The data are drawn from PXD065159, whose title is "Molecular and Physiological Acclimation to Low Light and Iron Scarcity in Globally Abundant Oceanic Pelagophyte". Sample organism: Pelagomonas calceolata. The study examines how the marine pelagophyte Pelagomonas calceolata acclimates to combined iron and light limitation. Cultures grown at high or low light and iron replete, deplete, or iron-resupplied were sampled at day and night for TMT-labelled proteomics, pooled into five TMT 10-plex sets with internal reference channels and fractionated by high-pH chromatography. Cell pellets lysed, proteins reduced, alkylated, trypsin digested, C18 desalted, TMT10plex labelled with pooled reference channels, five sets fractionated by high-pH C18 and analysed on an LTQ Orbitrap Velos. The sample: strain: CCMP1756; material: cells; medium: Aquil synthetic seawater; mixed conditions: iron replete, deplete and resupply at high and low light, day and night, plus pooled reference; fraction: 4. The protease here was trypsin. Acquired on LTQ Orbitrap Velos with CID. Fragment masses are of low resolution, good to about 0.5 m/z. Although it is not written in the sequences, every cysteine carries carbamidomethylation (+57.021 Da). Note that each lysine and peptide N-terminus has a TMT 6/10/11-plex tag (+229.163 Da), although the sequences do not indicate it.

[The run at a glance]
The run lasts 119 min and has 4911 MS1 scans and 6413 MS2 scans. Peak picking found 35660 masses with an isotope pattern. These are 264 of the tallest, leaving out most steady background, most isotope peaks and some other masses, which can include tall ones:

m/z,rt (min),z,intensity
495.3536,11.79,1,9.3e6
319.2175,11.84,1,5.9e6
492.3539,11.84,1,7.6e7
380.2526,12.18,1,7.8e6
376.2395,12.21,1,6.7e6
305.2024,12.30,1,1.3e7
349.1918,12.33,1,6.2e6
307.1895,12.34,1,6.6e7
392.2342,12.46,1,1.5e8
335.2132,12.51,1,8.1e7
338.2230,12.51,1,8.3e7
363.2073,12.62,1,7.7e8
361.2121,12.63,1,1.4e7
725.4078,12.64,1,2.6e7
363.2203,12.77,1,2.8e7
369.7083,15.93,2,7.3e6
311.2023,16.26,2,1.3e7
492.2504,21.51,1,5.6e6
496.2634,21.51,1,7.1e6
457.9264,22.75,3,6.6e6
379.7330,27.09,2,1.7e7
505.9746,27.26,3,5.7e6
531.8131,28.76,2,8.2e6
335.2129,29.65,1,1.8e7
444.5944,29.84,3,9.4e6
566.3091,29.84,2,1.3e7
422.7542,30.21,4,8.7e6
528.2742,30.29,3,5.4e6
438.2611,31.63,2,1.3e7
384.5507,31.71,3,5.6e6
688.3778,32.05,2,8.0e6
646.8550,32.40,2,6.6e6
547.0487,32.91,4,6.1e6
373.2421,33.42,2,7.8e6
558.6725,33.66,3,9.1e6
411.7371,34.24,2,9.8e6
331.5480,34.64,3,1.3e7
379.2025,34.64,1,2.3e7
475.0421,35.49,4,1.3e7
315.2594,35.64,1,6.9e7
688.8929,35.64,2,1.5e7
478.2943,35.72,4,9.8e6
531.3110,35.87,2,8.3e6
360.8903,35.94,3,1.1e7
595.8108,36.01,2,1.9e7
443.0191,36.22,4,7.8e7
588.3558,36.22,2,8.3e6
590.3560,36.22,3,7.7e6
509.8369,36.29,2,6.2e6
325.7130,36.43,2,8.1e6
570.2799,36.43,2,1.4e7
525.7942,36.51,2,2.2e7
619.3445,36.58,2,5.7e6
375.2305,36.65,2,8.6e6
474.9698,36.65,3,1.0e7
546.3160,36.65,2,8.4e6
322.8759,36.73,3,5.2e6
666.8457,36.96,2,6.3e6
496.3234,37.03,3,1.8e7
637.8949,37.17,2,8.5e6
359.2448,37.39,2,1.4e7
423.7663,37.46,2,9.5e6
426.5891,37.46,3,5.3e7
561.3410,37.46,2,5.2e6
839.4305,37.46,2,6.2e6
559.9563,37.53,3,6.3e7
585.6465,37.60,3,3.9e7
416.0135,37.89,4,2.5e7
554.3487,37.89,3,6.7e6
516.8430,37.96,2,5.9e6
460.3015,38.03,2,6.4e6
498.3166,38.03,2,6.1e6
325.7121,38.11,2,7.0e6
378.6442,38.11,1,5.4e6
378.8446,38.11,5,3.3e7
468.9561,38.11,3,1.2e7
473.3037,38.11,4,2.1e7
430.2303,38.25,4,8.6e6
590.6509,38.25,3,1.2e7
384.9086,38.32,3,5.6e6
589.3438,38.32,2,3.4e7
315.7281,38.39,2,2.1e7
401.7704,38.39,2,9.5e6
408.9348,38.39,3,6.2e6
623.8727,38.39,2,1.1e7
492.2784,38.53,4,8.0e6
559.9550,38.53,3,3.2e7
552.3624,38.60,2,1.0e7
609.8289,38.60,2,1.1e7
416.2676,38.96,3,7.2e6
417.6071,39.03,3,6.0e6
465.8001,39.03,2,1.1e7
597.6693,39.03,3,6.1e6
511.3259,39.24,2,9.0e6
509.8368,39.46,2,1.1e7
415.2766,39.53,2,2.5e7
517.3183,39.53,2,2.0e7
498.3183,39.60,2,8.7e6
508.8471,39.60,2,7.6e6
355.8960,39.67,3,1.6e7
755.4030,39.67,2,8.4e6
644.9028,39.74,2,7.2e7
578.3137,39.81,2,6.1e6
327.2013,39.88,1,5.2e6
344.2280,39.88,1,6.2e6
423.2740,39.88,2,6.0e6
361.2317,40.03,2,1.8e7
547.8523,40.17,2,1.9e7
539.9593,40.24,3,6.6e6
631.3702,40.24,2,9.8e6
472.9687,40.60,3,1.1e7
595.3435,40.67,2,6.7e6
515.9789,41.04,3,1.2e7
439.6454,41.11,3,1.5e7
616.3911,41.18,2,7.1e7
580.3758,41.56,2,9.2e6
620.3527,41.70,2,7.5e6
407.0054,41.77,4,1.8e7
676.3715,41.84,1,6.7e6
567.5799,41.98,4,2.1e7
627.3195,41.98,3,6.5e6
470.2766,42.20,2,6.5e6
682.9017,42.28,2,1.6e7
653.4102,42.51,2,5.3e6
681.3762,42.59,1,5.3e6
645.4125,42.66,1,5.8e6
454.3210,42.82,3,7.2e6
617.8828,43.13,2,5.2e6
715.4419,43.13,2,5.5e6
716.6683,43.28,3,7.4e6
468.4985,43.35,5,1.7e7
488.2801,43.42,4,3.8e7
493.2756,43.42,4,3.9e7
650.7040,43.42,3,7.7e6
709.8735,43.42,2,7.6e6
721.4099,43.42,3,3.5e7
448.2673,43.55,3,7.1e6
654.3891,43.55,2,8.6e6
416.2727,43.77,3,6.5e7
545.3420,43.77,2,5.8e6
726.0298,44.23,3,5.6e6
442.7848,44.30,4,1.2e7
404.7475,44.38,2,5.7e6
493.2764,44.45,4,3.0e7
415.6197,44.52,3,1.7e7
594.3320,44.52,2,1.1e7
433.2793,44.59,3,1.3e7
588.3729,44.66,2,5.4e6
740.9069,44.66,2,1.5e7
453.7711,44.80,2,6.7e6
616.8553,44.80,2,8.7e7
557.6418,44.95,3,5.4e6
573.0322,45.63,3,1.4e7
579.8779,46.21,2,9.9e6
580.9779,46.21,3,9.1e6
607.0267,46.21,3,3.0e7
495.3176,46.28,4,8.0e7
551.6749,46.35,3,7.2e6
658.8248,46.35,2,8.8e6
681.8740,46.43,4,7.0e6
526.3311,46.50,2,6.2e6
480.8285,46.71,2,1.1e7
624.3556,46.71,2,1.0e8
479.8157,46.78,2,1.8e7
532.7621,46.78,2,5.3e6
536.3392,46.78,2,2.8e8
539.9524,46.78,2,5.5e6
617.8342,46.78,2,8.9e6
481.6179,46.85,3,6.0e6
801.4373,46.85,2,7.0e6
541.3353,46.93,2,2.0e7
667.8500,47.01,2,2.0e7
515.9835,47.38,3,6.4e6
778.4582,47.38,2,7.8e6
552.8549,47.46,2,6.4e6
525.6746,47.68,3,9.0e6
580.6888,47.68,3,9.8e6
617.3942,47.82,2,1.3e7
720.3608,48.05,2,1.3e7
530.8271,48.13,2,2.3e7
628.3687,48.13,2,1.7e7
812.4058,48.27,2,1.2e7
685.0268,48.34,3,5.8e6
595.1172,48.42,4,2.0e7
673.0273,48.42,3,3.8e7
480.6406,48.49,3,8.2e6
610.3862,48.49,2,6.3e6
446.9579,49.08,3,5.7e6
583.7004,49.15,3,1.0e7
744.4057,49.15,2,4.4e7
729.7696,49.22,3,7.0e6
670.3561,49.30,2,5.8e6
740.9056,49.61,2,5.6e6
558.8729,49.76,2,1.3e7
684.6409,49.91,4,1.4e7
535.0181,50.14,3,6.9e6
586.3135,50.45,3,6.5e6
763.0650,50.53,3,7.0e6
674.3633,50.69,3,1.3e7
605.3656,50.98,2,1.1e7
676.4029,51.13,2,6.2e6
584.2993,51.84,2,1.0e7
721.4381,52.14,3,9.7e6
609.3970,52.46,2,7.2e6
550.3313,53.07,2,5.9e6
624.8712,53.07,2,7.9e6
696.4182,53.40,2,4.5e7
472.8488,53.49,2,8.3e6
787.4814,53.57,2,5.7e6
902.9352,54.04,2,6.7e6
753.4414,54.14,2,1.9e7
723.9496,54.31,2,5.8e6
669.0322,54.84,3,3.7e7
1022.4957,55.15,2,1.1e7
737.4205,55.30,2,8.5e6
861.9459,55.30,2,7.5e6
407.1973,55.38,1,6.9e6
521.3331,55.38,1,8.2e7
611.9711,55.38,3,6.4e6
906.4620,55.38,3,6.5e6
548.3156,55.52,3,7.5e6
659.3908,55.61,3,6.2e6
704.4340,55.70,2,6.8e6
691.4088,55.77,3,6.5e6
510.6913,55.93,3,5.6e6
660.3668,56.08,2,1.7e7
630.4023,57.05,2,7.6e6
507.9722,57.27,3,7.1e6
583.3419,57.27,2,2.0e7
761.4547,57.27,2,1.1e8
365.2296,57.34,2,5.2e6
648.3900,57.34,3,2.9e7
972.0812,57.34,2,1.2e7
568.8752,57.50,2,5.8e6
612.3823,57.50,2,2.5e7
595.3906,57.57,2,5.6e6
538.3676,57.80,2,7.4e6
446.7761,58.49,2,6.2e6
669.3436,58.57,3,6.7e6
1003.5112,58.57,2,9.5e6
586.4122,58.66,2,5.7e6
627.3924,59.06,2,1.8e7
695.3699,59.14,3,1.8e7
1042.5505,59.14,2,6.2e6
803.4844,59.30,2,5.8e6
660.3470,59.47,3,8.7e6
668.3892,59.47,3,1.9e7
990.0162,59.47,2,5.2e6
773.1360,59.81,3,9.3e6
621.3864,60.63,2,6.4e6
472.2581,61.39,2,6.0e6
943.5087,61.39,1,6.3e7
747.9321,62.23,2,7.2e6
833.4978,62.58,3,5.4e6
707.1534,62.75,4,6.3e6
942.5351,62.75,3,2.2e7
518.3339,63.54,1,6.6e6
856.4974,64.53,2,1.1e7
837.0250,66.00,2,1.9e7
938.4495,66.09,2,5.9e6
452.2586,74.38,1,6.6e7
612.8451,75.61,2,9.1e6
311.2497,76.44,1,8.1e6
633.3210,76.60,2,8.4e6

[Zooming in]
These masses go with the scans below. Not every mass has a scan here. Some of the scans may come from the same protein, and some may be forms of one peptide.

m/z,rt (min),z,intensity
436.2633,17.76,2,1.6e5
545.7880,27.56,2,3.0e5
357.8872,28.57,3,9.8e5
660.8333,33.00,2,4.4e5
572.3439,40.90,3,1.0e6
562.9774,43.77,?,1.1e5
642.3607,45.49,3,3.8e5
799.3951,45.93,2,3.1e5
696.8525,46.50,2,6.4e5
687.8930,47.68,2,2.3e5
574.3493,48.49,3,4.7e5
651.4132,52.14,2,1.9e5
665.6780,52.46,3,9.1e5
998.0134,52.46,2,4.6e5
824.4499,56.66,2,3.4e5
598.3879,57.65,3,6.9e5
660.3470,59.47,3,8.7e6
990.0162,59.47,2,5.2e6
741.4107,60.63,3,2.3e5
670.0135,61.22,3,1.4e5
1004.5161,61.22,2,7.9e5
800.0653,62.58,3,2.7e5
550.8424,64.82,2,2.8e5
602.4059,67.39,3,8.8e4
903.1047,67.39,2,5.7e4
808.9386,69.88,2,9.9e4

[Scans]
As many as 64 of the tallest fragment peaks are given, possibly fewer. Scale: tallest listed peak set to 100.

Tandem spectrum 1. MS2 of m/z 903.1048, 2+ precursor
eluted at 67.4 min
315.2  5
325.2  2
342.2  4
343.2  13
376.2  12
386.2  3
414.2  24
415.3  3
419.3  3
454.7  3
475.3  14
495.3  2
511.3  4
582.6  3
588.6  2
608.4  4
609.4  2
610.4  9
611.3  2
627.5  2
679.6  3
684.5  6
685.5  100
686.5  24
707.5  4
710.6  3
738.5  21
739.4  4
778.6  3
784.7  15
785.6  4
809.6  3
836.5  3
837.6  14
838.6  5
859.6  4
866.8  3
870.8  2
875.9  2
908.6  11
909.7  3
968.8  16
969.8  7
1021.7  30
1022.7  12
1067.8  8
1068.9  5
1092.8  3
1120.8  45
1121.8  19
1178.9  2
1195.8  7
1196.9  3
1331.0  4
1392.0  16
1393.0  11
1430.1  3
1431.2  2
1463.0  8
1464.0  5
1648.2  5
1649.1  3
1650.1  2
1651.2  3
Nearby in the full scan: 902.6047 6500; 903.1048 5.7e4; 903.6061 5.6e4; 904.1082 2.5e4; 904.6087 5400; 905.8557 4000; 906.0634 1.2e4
Leading candidate: IAPVQVALVPIVK, near certain
Peak labels: y4 (685.5), b9 (1120.8), b8 (1021.7), y4 13C (686.5), b2 (414.2), b5 (738.5), b9 13C (1121.8), y11 (1392.0), y7 (968.8), y5 (784.7), y2 (475.3), b6 (837.6), b1 (343.2), y1 (376.2), b8 13C (1022.7), y11 13C (1393.0), b7 (908.6), b4 (610.4), y8 (1067.8), y12 (1463.0), y7 13C (969.8), y9 (1195.8), b6 13C (838.6), y12 13C (1464.0), y8 13C (1068.9), b5 13C (739.4), y5 13C (785.6), b3 (511.3), b11 (1331.0), b2 13C (415.3), a9 (1092.8), b12 (1430.1), y9 13C (1196.9), b7 13C (909.7), a6 (809.6), a5 (710.6), y3 (588.6), b12 13C (1431.2), b4 13C (611.3)

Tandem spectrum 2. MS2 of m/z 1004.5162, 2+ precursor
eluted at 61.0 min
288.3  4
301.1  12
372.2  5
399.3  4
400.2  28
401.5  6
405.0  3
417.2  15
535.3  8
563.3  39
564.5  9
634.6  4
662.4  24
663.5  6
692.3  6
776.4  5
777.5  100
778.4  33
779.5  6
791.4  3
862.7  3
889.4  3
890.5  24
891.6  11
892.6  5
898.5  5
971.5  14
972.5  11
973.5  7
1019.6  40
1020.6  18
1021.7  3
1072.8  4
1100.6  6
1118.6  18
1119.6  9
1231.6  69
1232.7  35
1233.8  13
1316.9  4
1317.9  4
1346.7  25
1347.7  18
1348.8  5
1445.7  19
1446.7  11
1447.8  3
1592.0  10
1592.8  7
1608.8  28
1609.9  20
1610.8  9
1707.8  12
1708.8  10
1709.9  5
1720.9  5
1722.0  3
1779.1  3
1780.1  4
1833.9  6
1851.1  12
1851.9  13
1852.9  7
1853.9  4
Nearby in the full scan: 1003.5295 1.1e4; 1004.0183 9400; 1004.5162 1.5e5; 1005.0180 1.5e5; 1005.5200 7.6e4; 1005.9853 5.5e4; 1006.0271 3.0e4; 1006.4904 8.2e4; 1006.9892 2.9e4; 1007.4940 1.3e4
Leading candidate: AVYVDLEPTVCDEIR, near certain
Peak labels: b5 (777.5), y10 (1231.6), b7 (1019.6), b3 (563.3), y10 13C (1232.7), b5 13C (778.4), b2 or y3-17 (400.2), y13 (1608.8), y11 (1346.7), b4 (662.4), b6 (890.5), y13 13C (1609.9), y12 (1445.7), y9 (1118.6), y11 13C (1347.7), b7 13C (1020.6), y3 (417.2), y8-18 (971.5), y14 (1707.8), b1 (301.1), b6 13C (891.6), y12 13C (1446.7), b12 (1592.0), y14 13C (1708.8), y9 13C (1119.6), b3 13C (564.5), a3 (535.3), y9-18 (1100.6), b4 13C (663.5), b14 (1833.9), y5 (692.3), b13 (1720.9), a2 (372.2), a4 (634.6), y2 (288.3), y3-18 (399.3), b10 13C (1317.9), b10 (1316.9), y6 (791.4), b13 13C (1722.0)

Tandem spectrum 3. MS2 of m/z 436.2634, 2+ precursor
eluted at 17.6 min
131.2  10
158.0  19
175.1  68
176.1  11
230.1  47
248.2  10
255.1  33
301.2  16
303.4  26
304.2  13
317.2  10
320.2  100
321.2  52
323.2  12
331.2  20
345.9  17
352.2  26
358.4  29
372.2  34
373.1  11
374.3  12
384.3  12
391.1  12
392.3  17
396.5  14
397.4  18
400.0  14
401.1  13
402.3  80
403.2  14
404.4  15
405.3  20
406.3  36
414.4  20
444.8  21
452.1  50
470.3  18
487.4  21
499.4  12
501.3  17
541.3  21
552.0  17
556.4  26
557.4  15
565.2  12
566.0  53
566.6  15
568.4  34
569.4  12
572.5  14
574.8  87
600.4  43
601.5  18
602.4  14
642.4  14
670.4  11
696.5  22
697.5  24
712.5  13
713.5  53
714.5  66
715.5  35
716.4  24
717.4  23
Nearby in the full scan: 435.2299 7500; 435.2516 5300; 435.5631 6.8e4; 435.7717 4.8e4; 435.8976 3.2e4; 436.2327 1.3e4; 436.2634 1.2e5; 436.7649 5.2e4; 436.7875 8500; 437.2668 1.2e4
Leading candidate: unidentified

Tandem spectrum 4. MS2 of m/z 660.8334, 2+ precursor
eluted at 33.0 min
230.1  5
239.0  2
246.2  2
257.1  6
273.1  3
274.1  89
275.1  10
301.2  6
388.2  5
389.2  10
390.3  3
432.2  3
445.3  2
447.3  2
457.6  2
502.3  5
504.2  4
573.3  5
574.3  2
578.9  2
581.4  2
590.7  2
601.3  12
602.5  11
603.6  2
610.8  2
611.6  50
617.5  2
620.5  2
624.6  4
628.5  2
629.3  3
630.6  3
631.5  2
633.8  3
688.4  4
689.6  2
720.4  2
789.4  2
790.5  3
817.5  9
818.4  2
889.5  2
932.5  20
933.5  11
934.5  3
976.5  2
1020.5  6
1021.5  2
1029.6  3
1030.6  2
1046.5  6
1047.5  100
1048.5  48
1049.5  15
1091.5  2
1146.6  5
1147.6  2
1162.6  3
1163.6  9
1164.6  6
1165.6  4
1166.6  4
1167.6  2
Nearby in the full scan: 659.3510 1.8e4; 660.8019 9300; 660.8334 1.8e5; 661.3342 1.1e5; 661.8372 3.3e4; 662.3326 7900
Leading candidate: ASGGVSEDDVR, near certain
Peak labels: b9 (1047.5), y2 (274.1), b9 13C (1048.5), b8 (932.5), b5 (601.3), y3 (389.2), b7 (817.5), y10 (1020.5), y2-17 (257.1), b1 (301.2), b4 (502.3), a5 (573.3), b10 (1146.6), b2 (388.2), y4 (504.2), b6 (688.4), b9-18 (1029.6), a1 (273.1), y3 13C (390.3), b7 13C (818.4), b9-18 13C (1030.6), y10 13C (1021.5), y6 (720.4), b3 (445.3), b10 13C (1147.6), b6 13C (689.6)

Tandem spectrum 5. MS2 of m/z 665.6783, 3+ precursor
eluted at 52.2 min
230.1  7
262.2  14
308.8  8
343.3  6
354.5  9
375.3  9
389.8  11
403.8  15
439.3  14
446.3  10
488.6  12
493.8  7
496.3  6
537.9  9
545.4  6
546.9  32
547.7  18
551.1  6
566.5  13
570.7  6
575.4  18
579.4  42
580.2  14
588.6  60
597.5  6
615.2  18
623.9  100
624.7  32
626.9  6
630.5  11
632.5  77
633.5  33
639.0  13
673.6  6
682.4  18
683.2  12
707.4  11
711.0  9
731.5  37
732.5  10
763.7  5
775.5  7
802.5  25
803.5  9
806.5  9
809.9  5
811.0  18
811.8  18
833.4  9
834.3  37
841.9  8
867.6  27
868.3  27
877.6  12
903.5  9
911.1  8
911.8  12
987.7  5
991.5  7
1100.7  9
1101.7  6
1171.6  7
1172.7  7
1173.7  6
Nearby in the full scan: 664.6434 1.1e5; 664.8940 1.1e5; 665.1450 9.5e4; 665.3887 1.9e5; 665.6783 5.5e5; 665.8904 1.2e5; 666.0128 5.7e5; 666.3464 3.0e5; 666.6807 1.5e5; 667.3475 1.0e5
Leading candidate: AVCM[+15.9949]VANTTAVGEALSR, near certain
Peak labels: b10-18(2+) (623.9), y6 (632.5), b9-18(2+) (588.6), y7 (731.5), y6 13C (633.5), b8(2+) (546.9), b15(2+) (867.6), y8 (802.5), y5 (575.4), b11(2+) (682.4), b14(2+) (811.0), b6(2+) (439.3), y2 (262.2), b6 (877.6), b4 (707.4), y4 (446.3), y7 13C (732.5), b12(2+) (711.0), b8-18(2+) (537.9), y9 (903.5), y3 (375.3), b5 (806.5), y8 13C (803.5), b16(2+) (911.1), y10-18(2+) (493.8), y12-17 (1172.7), b13(2+) (775.5), y12-18 (1171.6), b7 (991.5), b11-18(2+) (673.6), y12-17 13C (1173.7), y11-18(2+) (551.1), b9(2+) (597.5), b7(2+) (496.3)

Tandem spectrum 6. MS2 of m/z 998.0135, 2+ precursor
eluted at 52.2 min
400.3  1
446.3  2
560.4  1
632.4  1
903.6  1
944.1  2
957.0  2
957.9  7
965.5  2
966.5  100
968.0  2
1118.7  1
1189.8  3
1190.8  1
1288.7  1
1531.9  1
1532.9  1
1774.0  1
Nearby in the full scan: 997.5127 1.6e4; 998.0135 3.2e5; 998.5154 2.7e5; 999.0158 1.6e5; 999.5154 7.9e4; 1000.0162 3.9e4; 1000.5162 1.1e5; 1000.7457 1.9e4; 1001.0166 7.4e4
Leading candidate: AVCM[+15.9949]VANTTAVGEALSR, very likely
Peak labels: y12 (1189.8), y4 (446.3), y12 13C (1190.8), b13-18 (1531.9), y6 (632.4), b3 (560.4)

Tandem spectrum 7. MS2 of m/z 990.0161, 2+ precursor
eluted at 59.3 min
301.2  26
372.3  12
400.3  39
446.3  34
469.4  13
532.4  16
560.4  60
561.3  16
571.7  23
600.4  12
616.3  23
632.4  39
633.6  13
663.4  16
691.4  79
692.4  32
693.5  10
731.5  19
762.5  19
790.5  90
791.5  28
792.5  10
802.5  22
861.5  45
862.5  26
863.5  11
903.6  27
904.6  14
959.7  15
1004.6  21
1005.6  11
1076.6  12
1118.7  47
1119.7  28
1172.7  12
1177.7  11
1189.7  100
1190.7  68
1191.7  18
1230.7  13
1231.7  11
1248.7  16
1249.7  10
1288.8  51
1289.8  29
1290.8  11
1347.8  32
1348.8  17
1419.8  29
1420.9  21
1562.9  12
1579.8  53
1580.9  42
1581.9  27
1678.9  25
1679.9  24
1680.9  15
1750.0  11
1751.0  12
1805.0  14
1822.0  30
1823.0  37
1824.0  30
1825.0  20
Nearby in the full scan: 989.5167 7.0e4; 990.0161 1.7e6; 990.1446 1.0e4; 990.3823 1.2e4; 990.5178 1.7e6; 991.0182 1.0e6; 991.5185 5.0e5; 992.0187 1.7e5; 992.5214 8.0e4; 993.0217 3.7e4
Compared with scan 6, this peptide measures about 15.99 Da lighter. Recurring here: that scan's b3, y4, y6 and y12.
Leading candidate: AVCMVANTTAVGEALSR, near certain
Peak labels: y12 (1189.7), b5 (790.5), b4 (691.4), y12 13C (1190.7), b3 (560.4), y15 (1579.8), y13 (1288.8), y11 (1118.7), b6 (861.5), y15 13C (1580.9), y6 (632.4), b2 (400.3), y4 (446.3), b4 13C (692.4), b11 (1347.8), y13 13C (1289.8), y14 (1419.8), b5 13C (791.5), y11 13C (1119.7), y9 (903.6), b1 (301.2), b6 13C (862.5), y16 (1678.9), y16 13C (1679.9), y8 (802.5), y14 13C (1420.9), y10 (1004.6), a5 (762.5), y7 (731.5), b11 13C (1348.8), b3 13C (561.3), b10 (1248.7), a4 (663.4), a3 (532.4), y9 13C (904.6), b16 (1805.0), y6 13C (633.6), b10-18 (1230.7), y12-17 (1172.7), a2 (372.3), b8 (1076.6), y15-17 (1562.9), b9 (1177.7), y10 13C (1005.6), b10 13C (1249.7)

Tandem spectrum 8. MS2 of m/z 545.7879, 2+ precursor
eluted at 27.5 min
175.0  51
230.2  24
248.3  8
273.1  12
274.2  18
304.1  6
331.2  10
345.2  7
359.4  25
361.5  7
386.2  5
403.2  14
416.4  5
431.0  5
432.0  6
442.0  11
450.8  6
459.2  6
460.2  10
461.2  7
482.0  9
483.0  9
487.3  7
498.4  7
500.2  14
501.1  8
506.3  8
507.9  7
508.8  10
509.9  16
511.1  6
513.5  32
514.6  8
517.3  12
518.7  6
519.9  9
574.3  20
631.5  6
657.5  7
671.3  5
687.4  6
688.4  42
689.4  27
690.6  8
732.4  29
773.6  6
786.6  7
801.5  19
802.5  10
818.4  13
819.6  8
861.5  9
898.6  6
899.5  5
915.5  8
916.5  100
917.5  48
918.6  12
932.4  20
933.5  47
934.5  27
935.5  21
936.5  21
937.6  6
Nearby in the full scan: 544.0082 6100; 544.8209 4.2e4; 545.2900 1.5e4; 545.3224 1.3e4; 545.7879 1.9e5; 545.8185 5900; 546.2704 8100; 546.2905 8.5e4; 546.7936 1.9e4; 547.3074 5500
Leading candidate: ETNNLDR, near certain
Peak labels: b6 (916.5), y1 (175.0), b6 13C (917.5), b4 (688.4), y6 (732.4), b1 (359.4), b3 (574.3), b5 (801.5), y3 (403.2), y4-17 (500.2), y4 (517.3), y2-17 (273.1), a1 (331.2), b5 13C (802.5), b2 (460.2), b6-18 (898.6), y3-17 (386.2), b4-17 (671.3)

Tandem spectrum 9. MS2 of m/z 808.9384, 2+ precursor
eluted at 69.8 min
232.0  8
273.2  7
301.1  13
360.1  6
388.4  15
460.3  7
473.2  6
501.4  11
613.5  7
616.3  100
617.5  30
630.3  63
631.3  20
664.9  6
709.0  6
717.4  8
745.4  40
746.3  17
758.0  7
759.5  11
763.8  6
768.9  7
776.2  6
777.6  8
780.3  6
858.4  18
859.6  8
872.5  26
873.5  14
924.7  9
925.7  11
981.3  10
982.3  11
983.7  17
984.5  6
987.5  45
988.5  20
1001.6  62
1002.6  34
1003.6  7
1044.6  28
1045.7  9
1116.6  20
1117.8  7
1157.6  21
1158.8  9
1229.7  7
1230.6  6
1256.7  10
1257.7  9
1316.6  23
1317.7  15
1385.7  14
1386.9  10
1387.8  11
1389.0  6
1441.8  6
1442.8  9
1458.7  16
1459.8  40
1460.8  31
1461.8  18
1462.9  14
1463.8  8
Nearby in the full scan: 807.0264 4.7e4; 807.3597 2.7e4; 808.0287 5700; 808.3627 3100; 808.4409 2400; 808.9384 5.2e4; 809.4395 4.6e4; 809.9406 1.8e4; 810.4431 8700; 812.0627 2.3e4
Leading candidate: ASLDELEGLVEGR, near certain
Peak labels: b4 (616.3), y6 (630.3), y9 (1001.6), b7 (987.5), b5 (745.4), y9 13C (1002.6), b4 13C (617.5), b8 (1044.6), y8 (872.5), y12 (1316.6), b9 (1157.6), y6 13C (631.3), b7 13C (988.5), y10 (1116.6), b6 (858.4), b5 13C (746.3), b2 (388.4), y12 13C (1317.7), y8 13C (873.5), b11 (1385.7), b1 (301.1), b3 or y9(2+) (501.4), y7 (759.5), b11 13C (1386.9), b10 (1256.7), b8 13C (1045.7), b10 13C (1257.7), b12 (1442.8), b6 13C (859.6), y2 (232.0), a5 (717.4), y11 (1229.7), y4 (460.3), a1 (273.2), a3 (473.2), a2 (360.1), y11 13C (1230.6)

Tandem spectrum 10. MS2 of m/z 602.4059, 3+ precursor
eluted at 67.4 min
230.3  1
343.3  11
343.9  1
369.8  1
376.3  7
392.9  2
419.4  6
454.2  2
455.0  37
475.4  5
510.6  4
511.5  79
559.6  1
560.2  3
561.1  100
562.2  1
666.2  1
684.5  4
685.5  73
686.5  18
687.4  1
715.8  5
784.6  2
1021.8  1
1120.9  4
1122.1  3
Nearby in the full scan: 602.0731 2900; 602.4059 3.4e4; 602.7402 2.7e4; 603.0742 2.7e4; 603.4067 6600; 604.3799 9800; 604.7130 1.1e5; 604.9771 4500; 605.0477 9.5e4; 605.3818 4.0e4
Same neutral mass as scan 1, in a different charge state and at about the same time. Shared peaks include that scan's b1, b8, b9, y1, y2, y4 and y5.
Leading candidate: IAPVQVALVPIVK, near certain
Peak labels: b9(2+) (561.1), b8(2+) (511.5), y4 (685.5), b7(2+) (455.0), y4 13C (686.5), b1 (343.3), y1 (376.3), b6(2+) (419.4), b12(2+) (715.8), y2 (475.4), b9 (1120.9), y5 (784.6), b8 (1021.8)

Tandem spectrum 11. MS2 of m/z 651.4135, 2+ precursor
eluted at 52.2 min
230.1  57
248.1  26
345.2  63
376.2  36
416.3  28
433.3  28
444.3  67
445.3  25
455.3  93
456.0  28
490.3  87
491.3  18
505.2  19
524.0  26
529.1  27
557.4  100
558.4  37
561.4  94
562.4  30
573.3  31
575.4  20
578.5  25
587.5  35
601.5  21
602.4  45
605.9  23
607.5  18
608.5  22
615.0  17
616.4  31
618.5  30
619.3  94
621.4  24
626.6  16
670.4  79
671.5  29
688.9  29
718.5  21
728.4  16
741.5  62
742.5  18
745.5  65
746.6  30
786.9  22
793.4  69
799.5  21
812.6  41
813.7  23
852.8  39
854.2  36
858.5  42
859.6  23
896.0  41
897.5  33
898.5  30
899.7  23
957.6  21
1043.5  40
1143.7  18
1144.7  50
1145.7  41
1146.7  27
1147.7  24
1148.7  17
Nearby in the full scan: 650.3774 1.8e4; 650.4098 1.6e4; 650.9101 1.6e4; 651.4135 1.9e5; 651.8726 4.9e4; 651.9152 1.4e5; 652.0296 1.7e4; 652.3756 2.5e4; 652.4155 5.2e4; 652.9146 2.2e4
Leading candidate: DVLLAAGGK, near certain
Peak labels: b3 (557.4), y4 (561.4), y3 (490.3), b4 (670.4), b2 (444.3), y6 (745.5), b1 (345.2), b5 (741.5), y7 (858.5), b6 (812.6), b3 13C (558.4), y1 (376.2), y6 13C (746.6), y4 13C (562.4), b4 13C (671.5), y2 (433.3), a2 or y2-17 (416.3), b2 13C (445.3), b6 13C (813.7), y7 13C (859.6), y8 (957.6), y3 13C (491.3), b5 13C (742.5)

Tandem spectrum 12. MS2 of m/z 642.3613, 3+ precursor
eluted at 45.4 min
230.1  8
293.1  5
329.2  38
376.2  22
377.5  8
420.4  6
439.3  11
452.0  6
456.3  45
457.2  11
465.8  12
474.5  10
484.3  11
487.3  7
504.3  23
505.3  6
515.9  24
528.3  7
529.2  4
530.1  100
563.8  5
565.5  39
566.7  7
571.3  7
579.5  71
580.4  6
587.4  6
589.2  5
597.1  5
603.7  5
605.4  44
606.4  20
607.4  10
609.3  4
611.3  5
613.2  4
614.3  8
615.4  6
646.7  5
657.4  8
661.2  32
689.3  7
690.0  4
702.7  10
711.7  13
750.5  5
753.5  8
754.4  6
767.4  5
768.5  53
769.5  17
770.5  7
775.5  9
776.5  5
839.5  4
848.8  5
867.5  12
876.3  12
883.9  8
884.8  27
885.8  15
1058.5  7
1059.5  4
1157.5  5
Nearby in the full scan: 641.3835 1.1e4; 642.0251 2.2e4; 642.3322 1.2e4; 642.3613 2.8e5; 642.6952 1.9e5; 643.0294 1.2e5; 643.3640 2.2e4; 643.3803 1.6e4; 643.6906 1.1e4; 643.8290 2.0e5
Leading candidate: RVGDICQVYTQK, near certain
Peak labels: b7(2+) (530.1), b8(2+) (579.5), y4 (768.5), y3 (605.4), b4(2+) (329.2), b9(2+) (661.2), y2 (504.3), y1 (376.2), y3 13C (606.4), y4 13C (769.5), b10(2+) (711.7), b6(2+) (465.8), y5 (867.5), b11(2+) (775.5), b5-17 (753.5), b4 (657.4), y2-17 (487.3), b7 (1058.5), y3-18 (587.4), y2 13C (505.3), b8 (1157.5), y4-18 (750.5), b7 13C (1059.5)

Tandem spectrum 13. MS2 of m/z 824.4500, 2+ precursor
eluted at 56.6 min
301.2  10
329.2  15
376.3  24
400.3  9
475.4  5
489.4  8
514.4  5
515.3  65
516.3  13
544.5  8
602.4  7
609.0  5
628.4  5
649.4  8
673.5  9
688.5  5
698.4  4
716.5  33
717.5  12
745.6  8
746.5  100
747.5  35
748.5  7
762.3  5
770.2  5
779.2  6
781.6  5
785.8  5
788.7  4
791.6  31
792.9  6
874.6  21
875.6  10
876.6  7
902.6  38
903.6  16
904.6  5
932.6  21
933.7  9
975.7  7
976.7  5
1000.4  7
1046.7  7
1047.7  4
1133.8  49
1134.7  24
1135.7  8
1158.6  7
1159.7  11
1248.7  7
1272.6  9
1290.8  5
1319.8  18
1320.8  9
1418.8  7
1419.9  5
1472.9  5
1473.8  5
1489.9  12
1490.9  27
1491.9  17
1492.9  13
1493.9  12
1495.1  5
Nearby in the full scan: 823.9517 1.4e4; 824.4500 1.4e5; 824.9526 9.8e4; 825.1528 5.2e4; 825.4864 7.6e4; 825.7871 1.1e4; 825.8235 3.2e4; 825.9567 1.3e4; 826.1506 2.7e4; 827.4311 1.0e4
Leading candidate: VADSNWPCLK, near certain
Peak labels: y4 (746.5), b3 (515.3), y7 (1133.8), b6 (902.6), y4 13C (747.5), b5 (716.5), y7 13C (1134.7), y1 (376.3), a6 (874.6), y5 (932.6), y9 (1319.8), b6 13C (903.6), b1 (329.2), b3 13C (516.3), b5 13C (717.5), b8 (1159.7), a1 (301.2), y9 13C (1320.8), b2 (400.3), y5 13C (933.7), b9 (1272.6), y2 (489.4), y3 (649.4), b4 (602.4), y8 (1248.7), y6 (1046.7), a5 (688.5), b5-18 (698.4), y6 13C (1047.7)

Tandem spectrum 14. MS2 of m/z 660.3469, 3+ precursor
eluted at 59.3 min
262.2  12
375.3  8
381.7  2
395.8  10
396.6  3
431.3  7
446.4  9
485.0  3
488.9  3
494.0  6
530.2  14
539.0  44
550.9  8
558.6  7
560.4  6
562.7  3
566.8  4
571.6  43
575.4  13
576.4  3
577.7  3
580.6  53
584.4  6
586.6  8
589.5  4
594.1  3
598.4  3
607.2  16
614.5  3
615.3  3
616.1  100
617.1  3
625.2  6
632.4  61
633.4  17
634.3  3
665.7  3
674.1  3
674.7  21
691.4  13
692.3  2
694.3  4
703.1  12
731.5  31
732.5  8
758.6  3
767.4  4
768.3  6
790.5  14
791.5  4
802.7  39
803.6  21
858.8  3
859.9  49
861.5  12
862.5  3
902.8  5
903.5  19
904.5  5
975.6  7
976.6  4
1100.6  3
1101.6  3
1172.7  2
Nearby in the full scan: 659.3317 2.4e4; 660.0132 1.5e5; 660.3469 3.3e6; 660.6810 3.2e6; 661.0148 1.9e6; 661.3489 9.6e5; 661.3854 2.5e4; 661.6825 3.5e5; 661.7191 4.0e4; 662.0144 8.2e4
The same neutral mass as scan 7, in a different charge state and at about the same time. The peaks in common include scan 7's b3, b4, b5, b6, y4, y6, y7 and y9.
Leading candidate: AVCMVANTTAVGEALSR, near certain
Peak labels: b10-18(2+) (616.1), y6 (632.4), b9-18(2+) (580.6), b15(2+) (859.9), b8(2+) (539.0), b14(2+) or y8 (802.7), y7 (731.5), b11(2+) (674.7), y9 (903.5), y6 13C (633.4), b5 (790.5), y5 (575.4), b4 (691.4), b12(2+) (703.1), b6 (861.5), y2 (262.2), b5(2+) (395.8), y4 (446.4), y7 13C (732.5), y3 (375.3), b7 (975.6), b3 (560.4), y9 13C (904.5), b13(2+) (767.4), b9(2+) (589.5), b5 13C (791.5), b7 13C (976.6), y6-18 (614.5), y11-18 (1100.6), b6 13C (862.5), y5 13C (576.4), b4 13C (692.3), y12-17 (1172.7)

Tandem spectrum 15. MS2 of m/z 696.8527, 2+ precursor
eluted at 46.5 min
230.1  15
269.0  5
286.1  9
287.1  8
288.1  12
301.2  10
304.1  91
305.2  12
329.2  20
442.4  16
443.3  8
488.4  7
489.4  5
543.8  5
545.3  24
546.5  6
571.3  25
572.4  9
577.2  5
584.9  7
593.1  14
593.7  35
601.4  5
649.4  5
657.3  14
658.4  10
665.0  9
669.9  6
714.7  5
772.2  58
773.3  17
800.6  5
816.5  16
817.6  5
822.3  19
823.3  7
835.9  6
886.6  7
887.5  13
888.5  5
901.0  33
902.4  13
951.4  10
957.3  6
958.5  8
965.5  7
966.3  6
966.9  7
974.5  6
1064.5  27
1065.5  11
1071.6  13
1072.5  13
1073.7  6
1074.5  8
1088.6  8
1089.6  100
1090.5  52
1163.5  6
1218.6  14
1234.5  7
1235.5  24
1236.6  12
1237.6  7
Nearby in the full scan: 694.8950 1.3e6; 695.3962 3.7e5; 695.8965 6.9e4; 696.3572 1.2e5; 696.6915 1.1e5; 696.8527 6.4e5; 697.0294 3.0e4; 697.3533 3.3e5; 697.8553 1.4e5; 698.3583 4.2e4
Leading candidate: VLEMNASDER, near certain
Peak labels: b8 (1089.6), y2 (304.1), b8 13C (1090.5), y9 (1064.5), b3 (571.3), b1 (329.2), y7 (822.3), b2 (442.4), b5 (816.5), b9 (1218.6), b6 (887.5), b8-18 (1071.6), y9 13C (1065.5), y8 (951.4), a1 (301.2), b3 13C (572.4), y2-18 (286.1), y7 13C (823.3), b7 (974.5), y5 (577.2), b6 13C (888.5), b5 13C (817.6)

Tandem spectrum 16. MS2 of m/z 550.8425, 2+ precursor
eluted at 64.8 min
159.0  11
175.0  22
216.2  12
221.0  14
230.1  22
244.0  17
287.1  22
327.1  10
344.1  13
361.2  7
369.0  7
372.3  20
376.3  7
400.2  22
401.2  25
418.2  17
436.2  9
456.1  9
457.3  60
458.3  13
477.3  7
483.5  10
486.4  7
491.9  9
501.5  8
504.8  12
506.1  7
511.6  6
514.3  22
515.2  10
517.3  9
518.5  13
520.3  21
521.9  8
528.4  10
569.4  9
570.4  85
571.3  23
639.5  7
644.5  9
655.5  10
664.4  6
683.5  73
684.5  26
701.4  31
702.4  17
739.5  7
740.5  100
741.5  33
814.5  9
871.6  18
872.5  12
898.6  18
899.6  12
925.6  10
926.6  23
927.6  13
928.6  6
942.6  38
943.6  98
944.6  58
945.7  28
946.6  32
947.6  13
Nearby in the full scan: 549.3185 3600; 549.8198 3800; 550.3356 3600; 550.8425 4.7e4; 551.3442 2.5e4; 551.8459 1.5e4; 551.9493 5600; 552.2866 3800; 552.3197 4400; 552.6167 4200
Leading candidate: GLGILGWR, near certain
Peak labels: b6 (740.5), b4 (570.4), b5 (683.5), b3 (457.3), b6 13C (741.5), y6 (701.4), b5 13C (684.5), y3-17 (401.2), b7 (926.6), b4 13C (571.3), b1 (287.1), b2 or y3-18 (400.2), y4-17 (514.3), y1 (175.0), a2 (372.3), y3 (418.2), y6 13C (702.4), b7 13C (927.6), y2-17 (344.1), b3 13C (458.3), Imm-W (159.0), a5 (655.5), y7 (814.5), y5 (644.5), y2 (361.2)

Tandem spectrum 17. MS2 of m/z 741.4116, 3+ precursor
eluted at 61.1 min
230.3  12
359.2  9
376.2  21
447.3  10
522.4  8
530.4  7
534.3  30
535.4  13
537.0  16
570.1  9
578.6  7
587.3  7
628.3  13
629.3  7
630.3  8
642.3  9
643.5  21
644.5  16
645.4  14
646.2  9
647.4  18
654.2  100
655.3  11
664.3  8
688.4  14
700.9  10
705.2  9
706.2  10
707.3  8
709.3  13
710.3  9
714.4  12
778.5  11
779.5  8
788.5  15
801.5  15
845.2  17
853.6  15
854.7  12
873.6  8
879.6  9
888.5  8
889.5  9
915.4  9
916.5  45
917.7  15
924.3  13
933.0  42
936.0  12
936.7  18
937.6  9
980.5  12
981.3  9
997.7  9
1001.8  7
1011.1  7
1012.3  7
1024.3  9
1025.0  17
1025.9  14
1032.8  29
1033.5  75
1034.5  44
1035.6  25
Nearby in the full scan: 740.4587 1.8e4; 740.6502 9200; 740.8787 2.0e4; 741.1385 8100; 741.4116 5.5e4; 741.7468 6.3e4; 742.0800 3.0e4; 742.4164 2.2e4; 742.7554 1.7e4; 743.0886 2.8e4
Against scan 8, the neutral mass is about 1131.65 Da heavier. Shared peaks include that scan's b1, b4, b5 and b6.
Leading candidate: ETNNLDRTLGTMLSAK, near certain
Peak labels: y10(2+) (654.2), b6 (916.5), y3 (534.3), y1 (376.2), y4 (647.4), y7 (936.7), b13(2+) (845.2), b7(2+) (537.0), b6 13C (917.7), b5 (801.5), b12(2+) (788.5), b4 (688.4), y3 13C (535.4), y5 (778.5), y2 (447.3), b1 (359.2), y6 (879.6), y7 13C (937.6), b8(2+) (587.3)

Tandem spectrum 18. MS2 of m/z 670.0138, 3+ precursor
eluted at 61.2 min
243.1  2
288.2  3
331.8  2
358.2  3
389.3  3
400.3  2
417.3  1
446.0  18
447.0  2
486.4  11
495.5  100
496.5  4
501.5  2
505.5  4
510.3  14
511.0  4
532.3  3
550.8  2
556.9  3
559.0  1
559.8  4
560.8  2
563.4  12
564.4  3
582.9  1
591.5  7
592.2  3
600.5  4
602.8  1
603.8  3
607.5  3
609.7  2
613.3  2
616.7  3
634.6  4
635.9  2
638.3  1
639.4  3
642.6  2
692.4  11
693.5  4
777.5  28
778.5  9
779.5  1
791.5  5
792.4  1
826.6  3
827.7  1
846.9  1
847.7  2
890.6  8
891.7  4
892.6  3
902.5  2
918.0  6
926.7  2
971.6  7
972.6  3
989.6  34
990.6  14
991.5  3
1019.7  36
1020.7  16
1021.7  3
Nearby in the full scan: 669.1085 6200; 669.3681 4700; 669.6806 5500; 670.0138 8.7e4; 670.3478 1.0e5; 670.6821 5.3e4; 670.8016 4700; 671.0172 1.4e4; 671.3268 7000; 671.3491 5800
The same neutral mass as scan 2, in a different charge state and at about the same time. Recurring here: that scan's b3, b5, b6, b7, y2, y5 and y6.
Leading candidate: AVYVDLEPTVCDEIR, near certain
Peak labels: y8(2+) (495.5), b7 (1019.7), y8 (989.6), b5 (777.5), b6(2+) (446.0), b7 13C (1020.7), b7(2+) (510.3), y8 13C (990.6), b3 (563.4), y5 (692.4), y8-18(2+) (486.4), b5 13C (778.5), b6 (890.6), y8-18 (971.6), y6 (791.5), y5 13C (693.5), y9(2+) (559.8), b6 13C (891.7), b9-18(2+) (600.5), y4 (532.3), b3 13C (564.4), y2 (288.2), y8-18 13C (972.6), y6 13C (792.4)

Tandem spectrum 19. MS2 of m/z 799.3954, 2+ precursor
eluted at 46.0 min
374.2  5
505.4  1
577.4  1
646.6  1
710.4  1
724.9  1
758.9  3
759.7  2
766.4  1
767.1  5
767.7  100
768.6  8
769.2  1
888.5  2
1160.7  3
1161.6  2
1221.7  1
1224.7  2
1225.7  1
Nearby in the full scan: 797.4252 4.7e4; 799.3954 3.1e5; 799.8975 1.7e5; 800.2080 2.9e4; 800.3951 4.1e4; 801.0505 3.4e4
Leading candidate: M[+15.9949]GFELSQADAQR, very likely
Peak labels: y3 (374.2), b9 (1224.7), b4 (710.4), b9 13C (1225.7)

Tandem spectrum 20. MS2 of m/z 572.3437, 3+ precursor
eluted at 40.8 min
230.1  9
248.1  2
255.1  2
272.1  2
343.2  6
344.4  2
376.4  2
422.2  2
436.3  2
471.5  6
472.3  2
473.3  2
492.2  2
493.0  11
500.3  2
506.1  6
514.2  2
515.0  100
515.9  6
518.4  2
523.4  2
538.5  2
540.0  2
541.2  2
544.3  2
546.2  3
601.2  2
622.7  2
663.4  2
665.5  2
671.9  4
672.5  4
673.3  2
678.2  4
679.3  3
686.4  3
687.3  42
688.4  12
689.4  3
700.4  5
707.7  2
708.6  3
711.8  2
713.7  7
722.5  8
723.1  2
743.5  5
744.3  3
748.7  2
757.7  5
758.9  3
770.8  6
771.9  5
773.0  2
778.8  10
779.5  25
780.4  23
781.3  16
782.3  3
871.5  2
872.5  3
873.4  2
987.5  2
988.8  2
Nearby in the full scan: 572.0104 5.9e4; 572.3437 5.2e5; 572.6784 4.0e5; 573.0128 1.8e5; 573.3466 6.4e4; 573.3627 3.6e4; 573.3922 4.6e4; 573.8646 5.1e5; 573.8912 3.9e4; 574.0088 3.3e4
Leading candidate: LQTDGQLKTPR, near certain
Peak labels: y7(2+) (515.0), b4 or y10(2+) (687.3), b7(2+) (493.0), b9(2+) (722.5), b1 (343.2), b8(2+) (671.9), b6 (872.5), a3 (544.3), b6 13C (873.4)

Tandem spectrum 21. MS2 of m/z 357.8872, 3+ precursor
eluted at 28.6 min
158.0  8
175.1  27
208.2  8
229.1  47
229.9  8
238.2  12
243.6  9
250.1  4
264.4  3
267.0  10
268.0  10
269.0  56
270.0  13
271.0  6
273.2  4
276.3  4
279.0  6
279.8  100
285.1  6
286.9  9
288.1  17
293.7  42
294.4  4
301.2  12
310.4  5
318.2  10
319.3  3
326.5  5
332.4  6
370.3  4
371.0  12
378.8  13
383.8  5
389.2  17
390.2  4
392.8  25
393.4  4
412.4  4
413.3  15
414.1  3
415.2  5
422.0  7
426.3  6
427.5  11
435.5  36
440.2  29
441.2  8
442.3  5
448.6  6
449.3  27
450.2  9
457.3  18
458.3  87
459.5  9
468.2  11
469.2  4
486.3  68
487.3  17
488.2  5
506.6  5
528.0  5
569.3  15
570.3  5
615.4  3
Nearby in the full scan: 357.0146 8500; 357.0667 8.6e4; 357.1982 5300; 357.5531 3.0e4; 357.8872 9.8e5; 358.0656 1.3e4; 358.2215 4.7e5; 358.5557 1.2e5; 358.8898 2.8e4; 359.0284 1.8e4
Leading candidate: AREPTLR, near certain
Peak labels: y4 (486.3), b2(2+) (229.1), b3(2+) (293.7), b2-17 or b6-18(2+) (440.2), b6(2+) (449.3), y1 (175.1), b5(2+) (392.8), b2 (457.3), y4 13C (487.3), y2 (288.1), y3 (389.2), b3-17 (569.3), b1 (301.2), y4(2+) (243.6), y1-17 (158.0), b3-17 13C (570.3), y3 13C (390.2), a1 (273.2), y5 (615.4)

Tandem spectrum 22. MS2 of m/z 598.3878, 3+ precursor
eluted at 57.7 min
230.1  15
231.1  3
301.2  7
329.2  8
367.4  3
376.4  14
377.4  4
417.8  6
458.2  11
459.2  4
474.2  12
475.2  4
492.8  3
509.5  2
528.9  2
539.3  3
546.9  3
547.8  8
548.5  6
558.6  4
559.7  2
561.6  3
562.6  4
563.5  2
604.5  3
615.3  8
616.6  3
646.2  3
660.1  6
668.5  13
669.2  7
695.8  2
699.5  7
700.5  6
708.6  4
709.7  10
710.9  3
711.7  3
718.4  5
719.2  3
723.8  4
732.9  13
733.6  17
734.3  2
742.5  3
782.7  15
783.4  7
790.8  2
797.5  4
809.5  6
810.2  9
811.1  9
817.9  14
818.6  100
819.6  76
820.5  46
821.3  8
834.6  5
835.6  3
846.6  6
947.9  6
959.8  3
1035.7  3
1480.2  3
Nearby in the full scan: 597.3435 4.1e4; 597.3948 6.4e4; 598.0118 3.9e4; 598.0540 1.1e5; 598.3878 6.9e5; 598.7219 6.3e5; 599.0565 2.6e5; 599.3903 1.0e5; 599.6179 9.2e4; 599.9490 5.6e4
Leading candidate: VEQLFLTKK, near certain
Peak labels: y2 (733.6), y1 (376.4), y8(2+) (732.9), y7(2+) (668.5), y4(2+) (474.2), b2 (458.2), b8(2+) (709.7), y5(2+) (547.8), b1 (329.2), b4 (699.5), a1 (301.2), y4 (947.9), b5 (846.6), y3 (834.6), b2 13C (459.2), y1 13C (377.4), y3 13C (835.6), y6(2+) (604.5), y2(2+) (367.4)

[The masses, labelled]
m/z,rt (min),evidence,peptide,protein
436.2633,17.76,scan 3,no label,-
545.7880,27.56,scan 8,ETNNLDR,glutamate synthase (ferredoxin) (A0A8J2SWB0)
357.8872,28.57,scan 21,AREPTLR,EF-hand domain-containing protein (A0A8J2WUT0)
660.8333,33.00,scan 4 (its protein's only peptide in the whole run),ASGGVSEDDVR,Ribosome recycling factor domain-containing protein (A0A8J2SVV6) (rests on one peptide)
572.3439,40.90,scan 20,LQTDGQLKTPR,glutamate synthase (ferredoxin) (A0A8J2SWB0)
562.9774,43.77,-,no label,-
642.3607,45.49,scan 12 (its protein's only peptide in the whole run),RVGDICQVYTQK,Proteasome alpha-type subunits domain-containing protein (A0A7S4EB70) (rests on one peptide)
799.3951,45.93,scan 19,M[+15.9949]GFELSQADAQR,EF-hand domain-containing protein (A0A8J2WUT0)
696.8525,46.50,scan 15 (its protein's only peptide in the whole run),VLEMNASDER,AAA+ ATPase domain-containing protein (A0A7S3ZXZ4) (rests on one peptide)
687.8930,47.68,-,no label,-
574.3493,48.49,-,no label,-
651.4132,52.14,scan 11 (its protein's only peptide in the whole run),DVLLAAGGK,REM2- and Rab-like small GTPase 1 (A0A7S3ZYN0) (rests on one peptide)
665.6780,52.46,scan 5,AVCM[+15.9949]VANTTAVGEALSR,Tubulin alpha chain (A0A8J2WWD7)
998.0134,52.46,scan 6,AVCM[+15.9949]VANTTAVGEALSR,Tubulin alpha chain (A0A8J2WWD7)
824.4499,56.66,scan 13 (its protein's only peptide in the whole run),VADSNWPCLK,leucine--tRNA ligase (A0A7S3ZVS9) (rests on one peptide)
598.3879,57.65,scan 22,VEQLFLTKK,glutamate synthase (ferredoxin) (A0A8J2SWB0)
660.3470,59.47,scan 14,AVCMVANTTAVGEALSR,Tubulin alpha chain (A0A8J2WWD7)
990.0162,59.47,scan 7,AVCMVANTTAVGEALSR,Tubulin alpha chain (A0A8J2WWD7)
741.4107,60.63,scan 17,ETNNLDRTLGTMLSAK,glutamate synthase (ferredoxin) (A0A8J2SWB0)
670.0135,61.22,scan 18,AVYVDLEPTVCDEIR,Tubulin alpha chain (A0A8J2WWD7)
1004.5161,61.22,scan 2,AVYVDLEPTVCDEIR,Tubulin alpha chain (A0A8J2WWD7)
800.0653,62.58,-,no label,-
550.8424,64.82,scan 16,GLGILGWR,glutamate synthase (ferredoxin) (A0A8J2SWB0)
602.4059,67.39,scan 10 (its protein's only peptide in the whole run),IAPVQVALVPIVK,proline--tRNA ligase (A0A8J2SB38) (rests on one peptide)
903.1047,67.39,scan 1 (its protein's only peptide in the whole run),IAPVQVALVPIVK,proline--tRNA ligase (A0A8J2SB38) (rests on one peptide)
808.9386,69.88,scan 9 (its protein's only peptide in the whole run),ASLDELEGLVEGR,Uncharacterized protein (A0A8J2SSP7) (rests on one peptide)

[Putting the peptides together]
- Scans 2, 5, 6, 7, 14 and 18: 2 peptides of Tubulin alpha chain (PECAL_2P15210, A0A8J2WWD7). These scans cover residues 65-79 and 374-390 of its 453 residues.
- Scans 8, 16, 17, 20 and 22: 5 peptides of glutamate synthase (ferredoxin) (PECAL_5P22300, A0A8J2SWB0). These scans cover residues 188-195, 215-223, 1214-1224 and 1396-1411 of its 1644 residues.
- Scans 19 and 21: 2 peptides of EF-hand domain-containing protein (PECAL_1P29220, A0A8J2WUT0). These scans cover residues 54-65 and 125-131 of its 233 residues.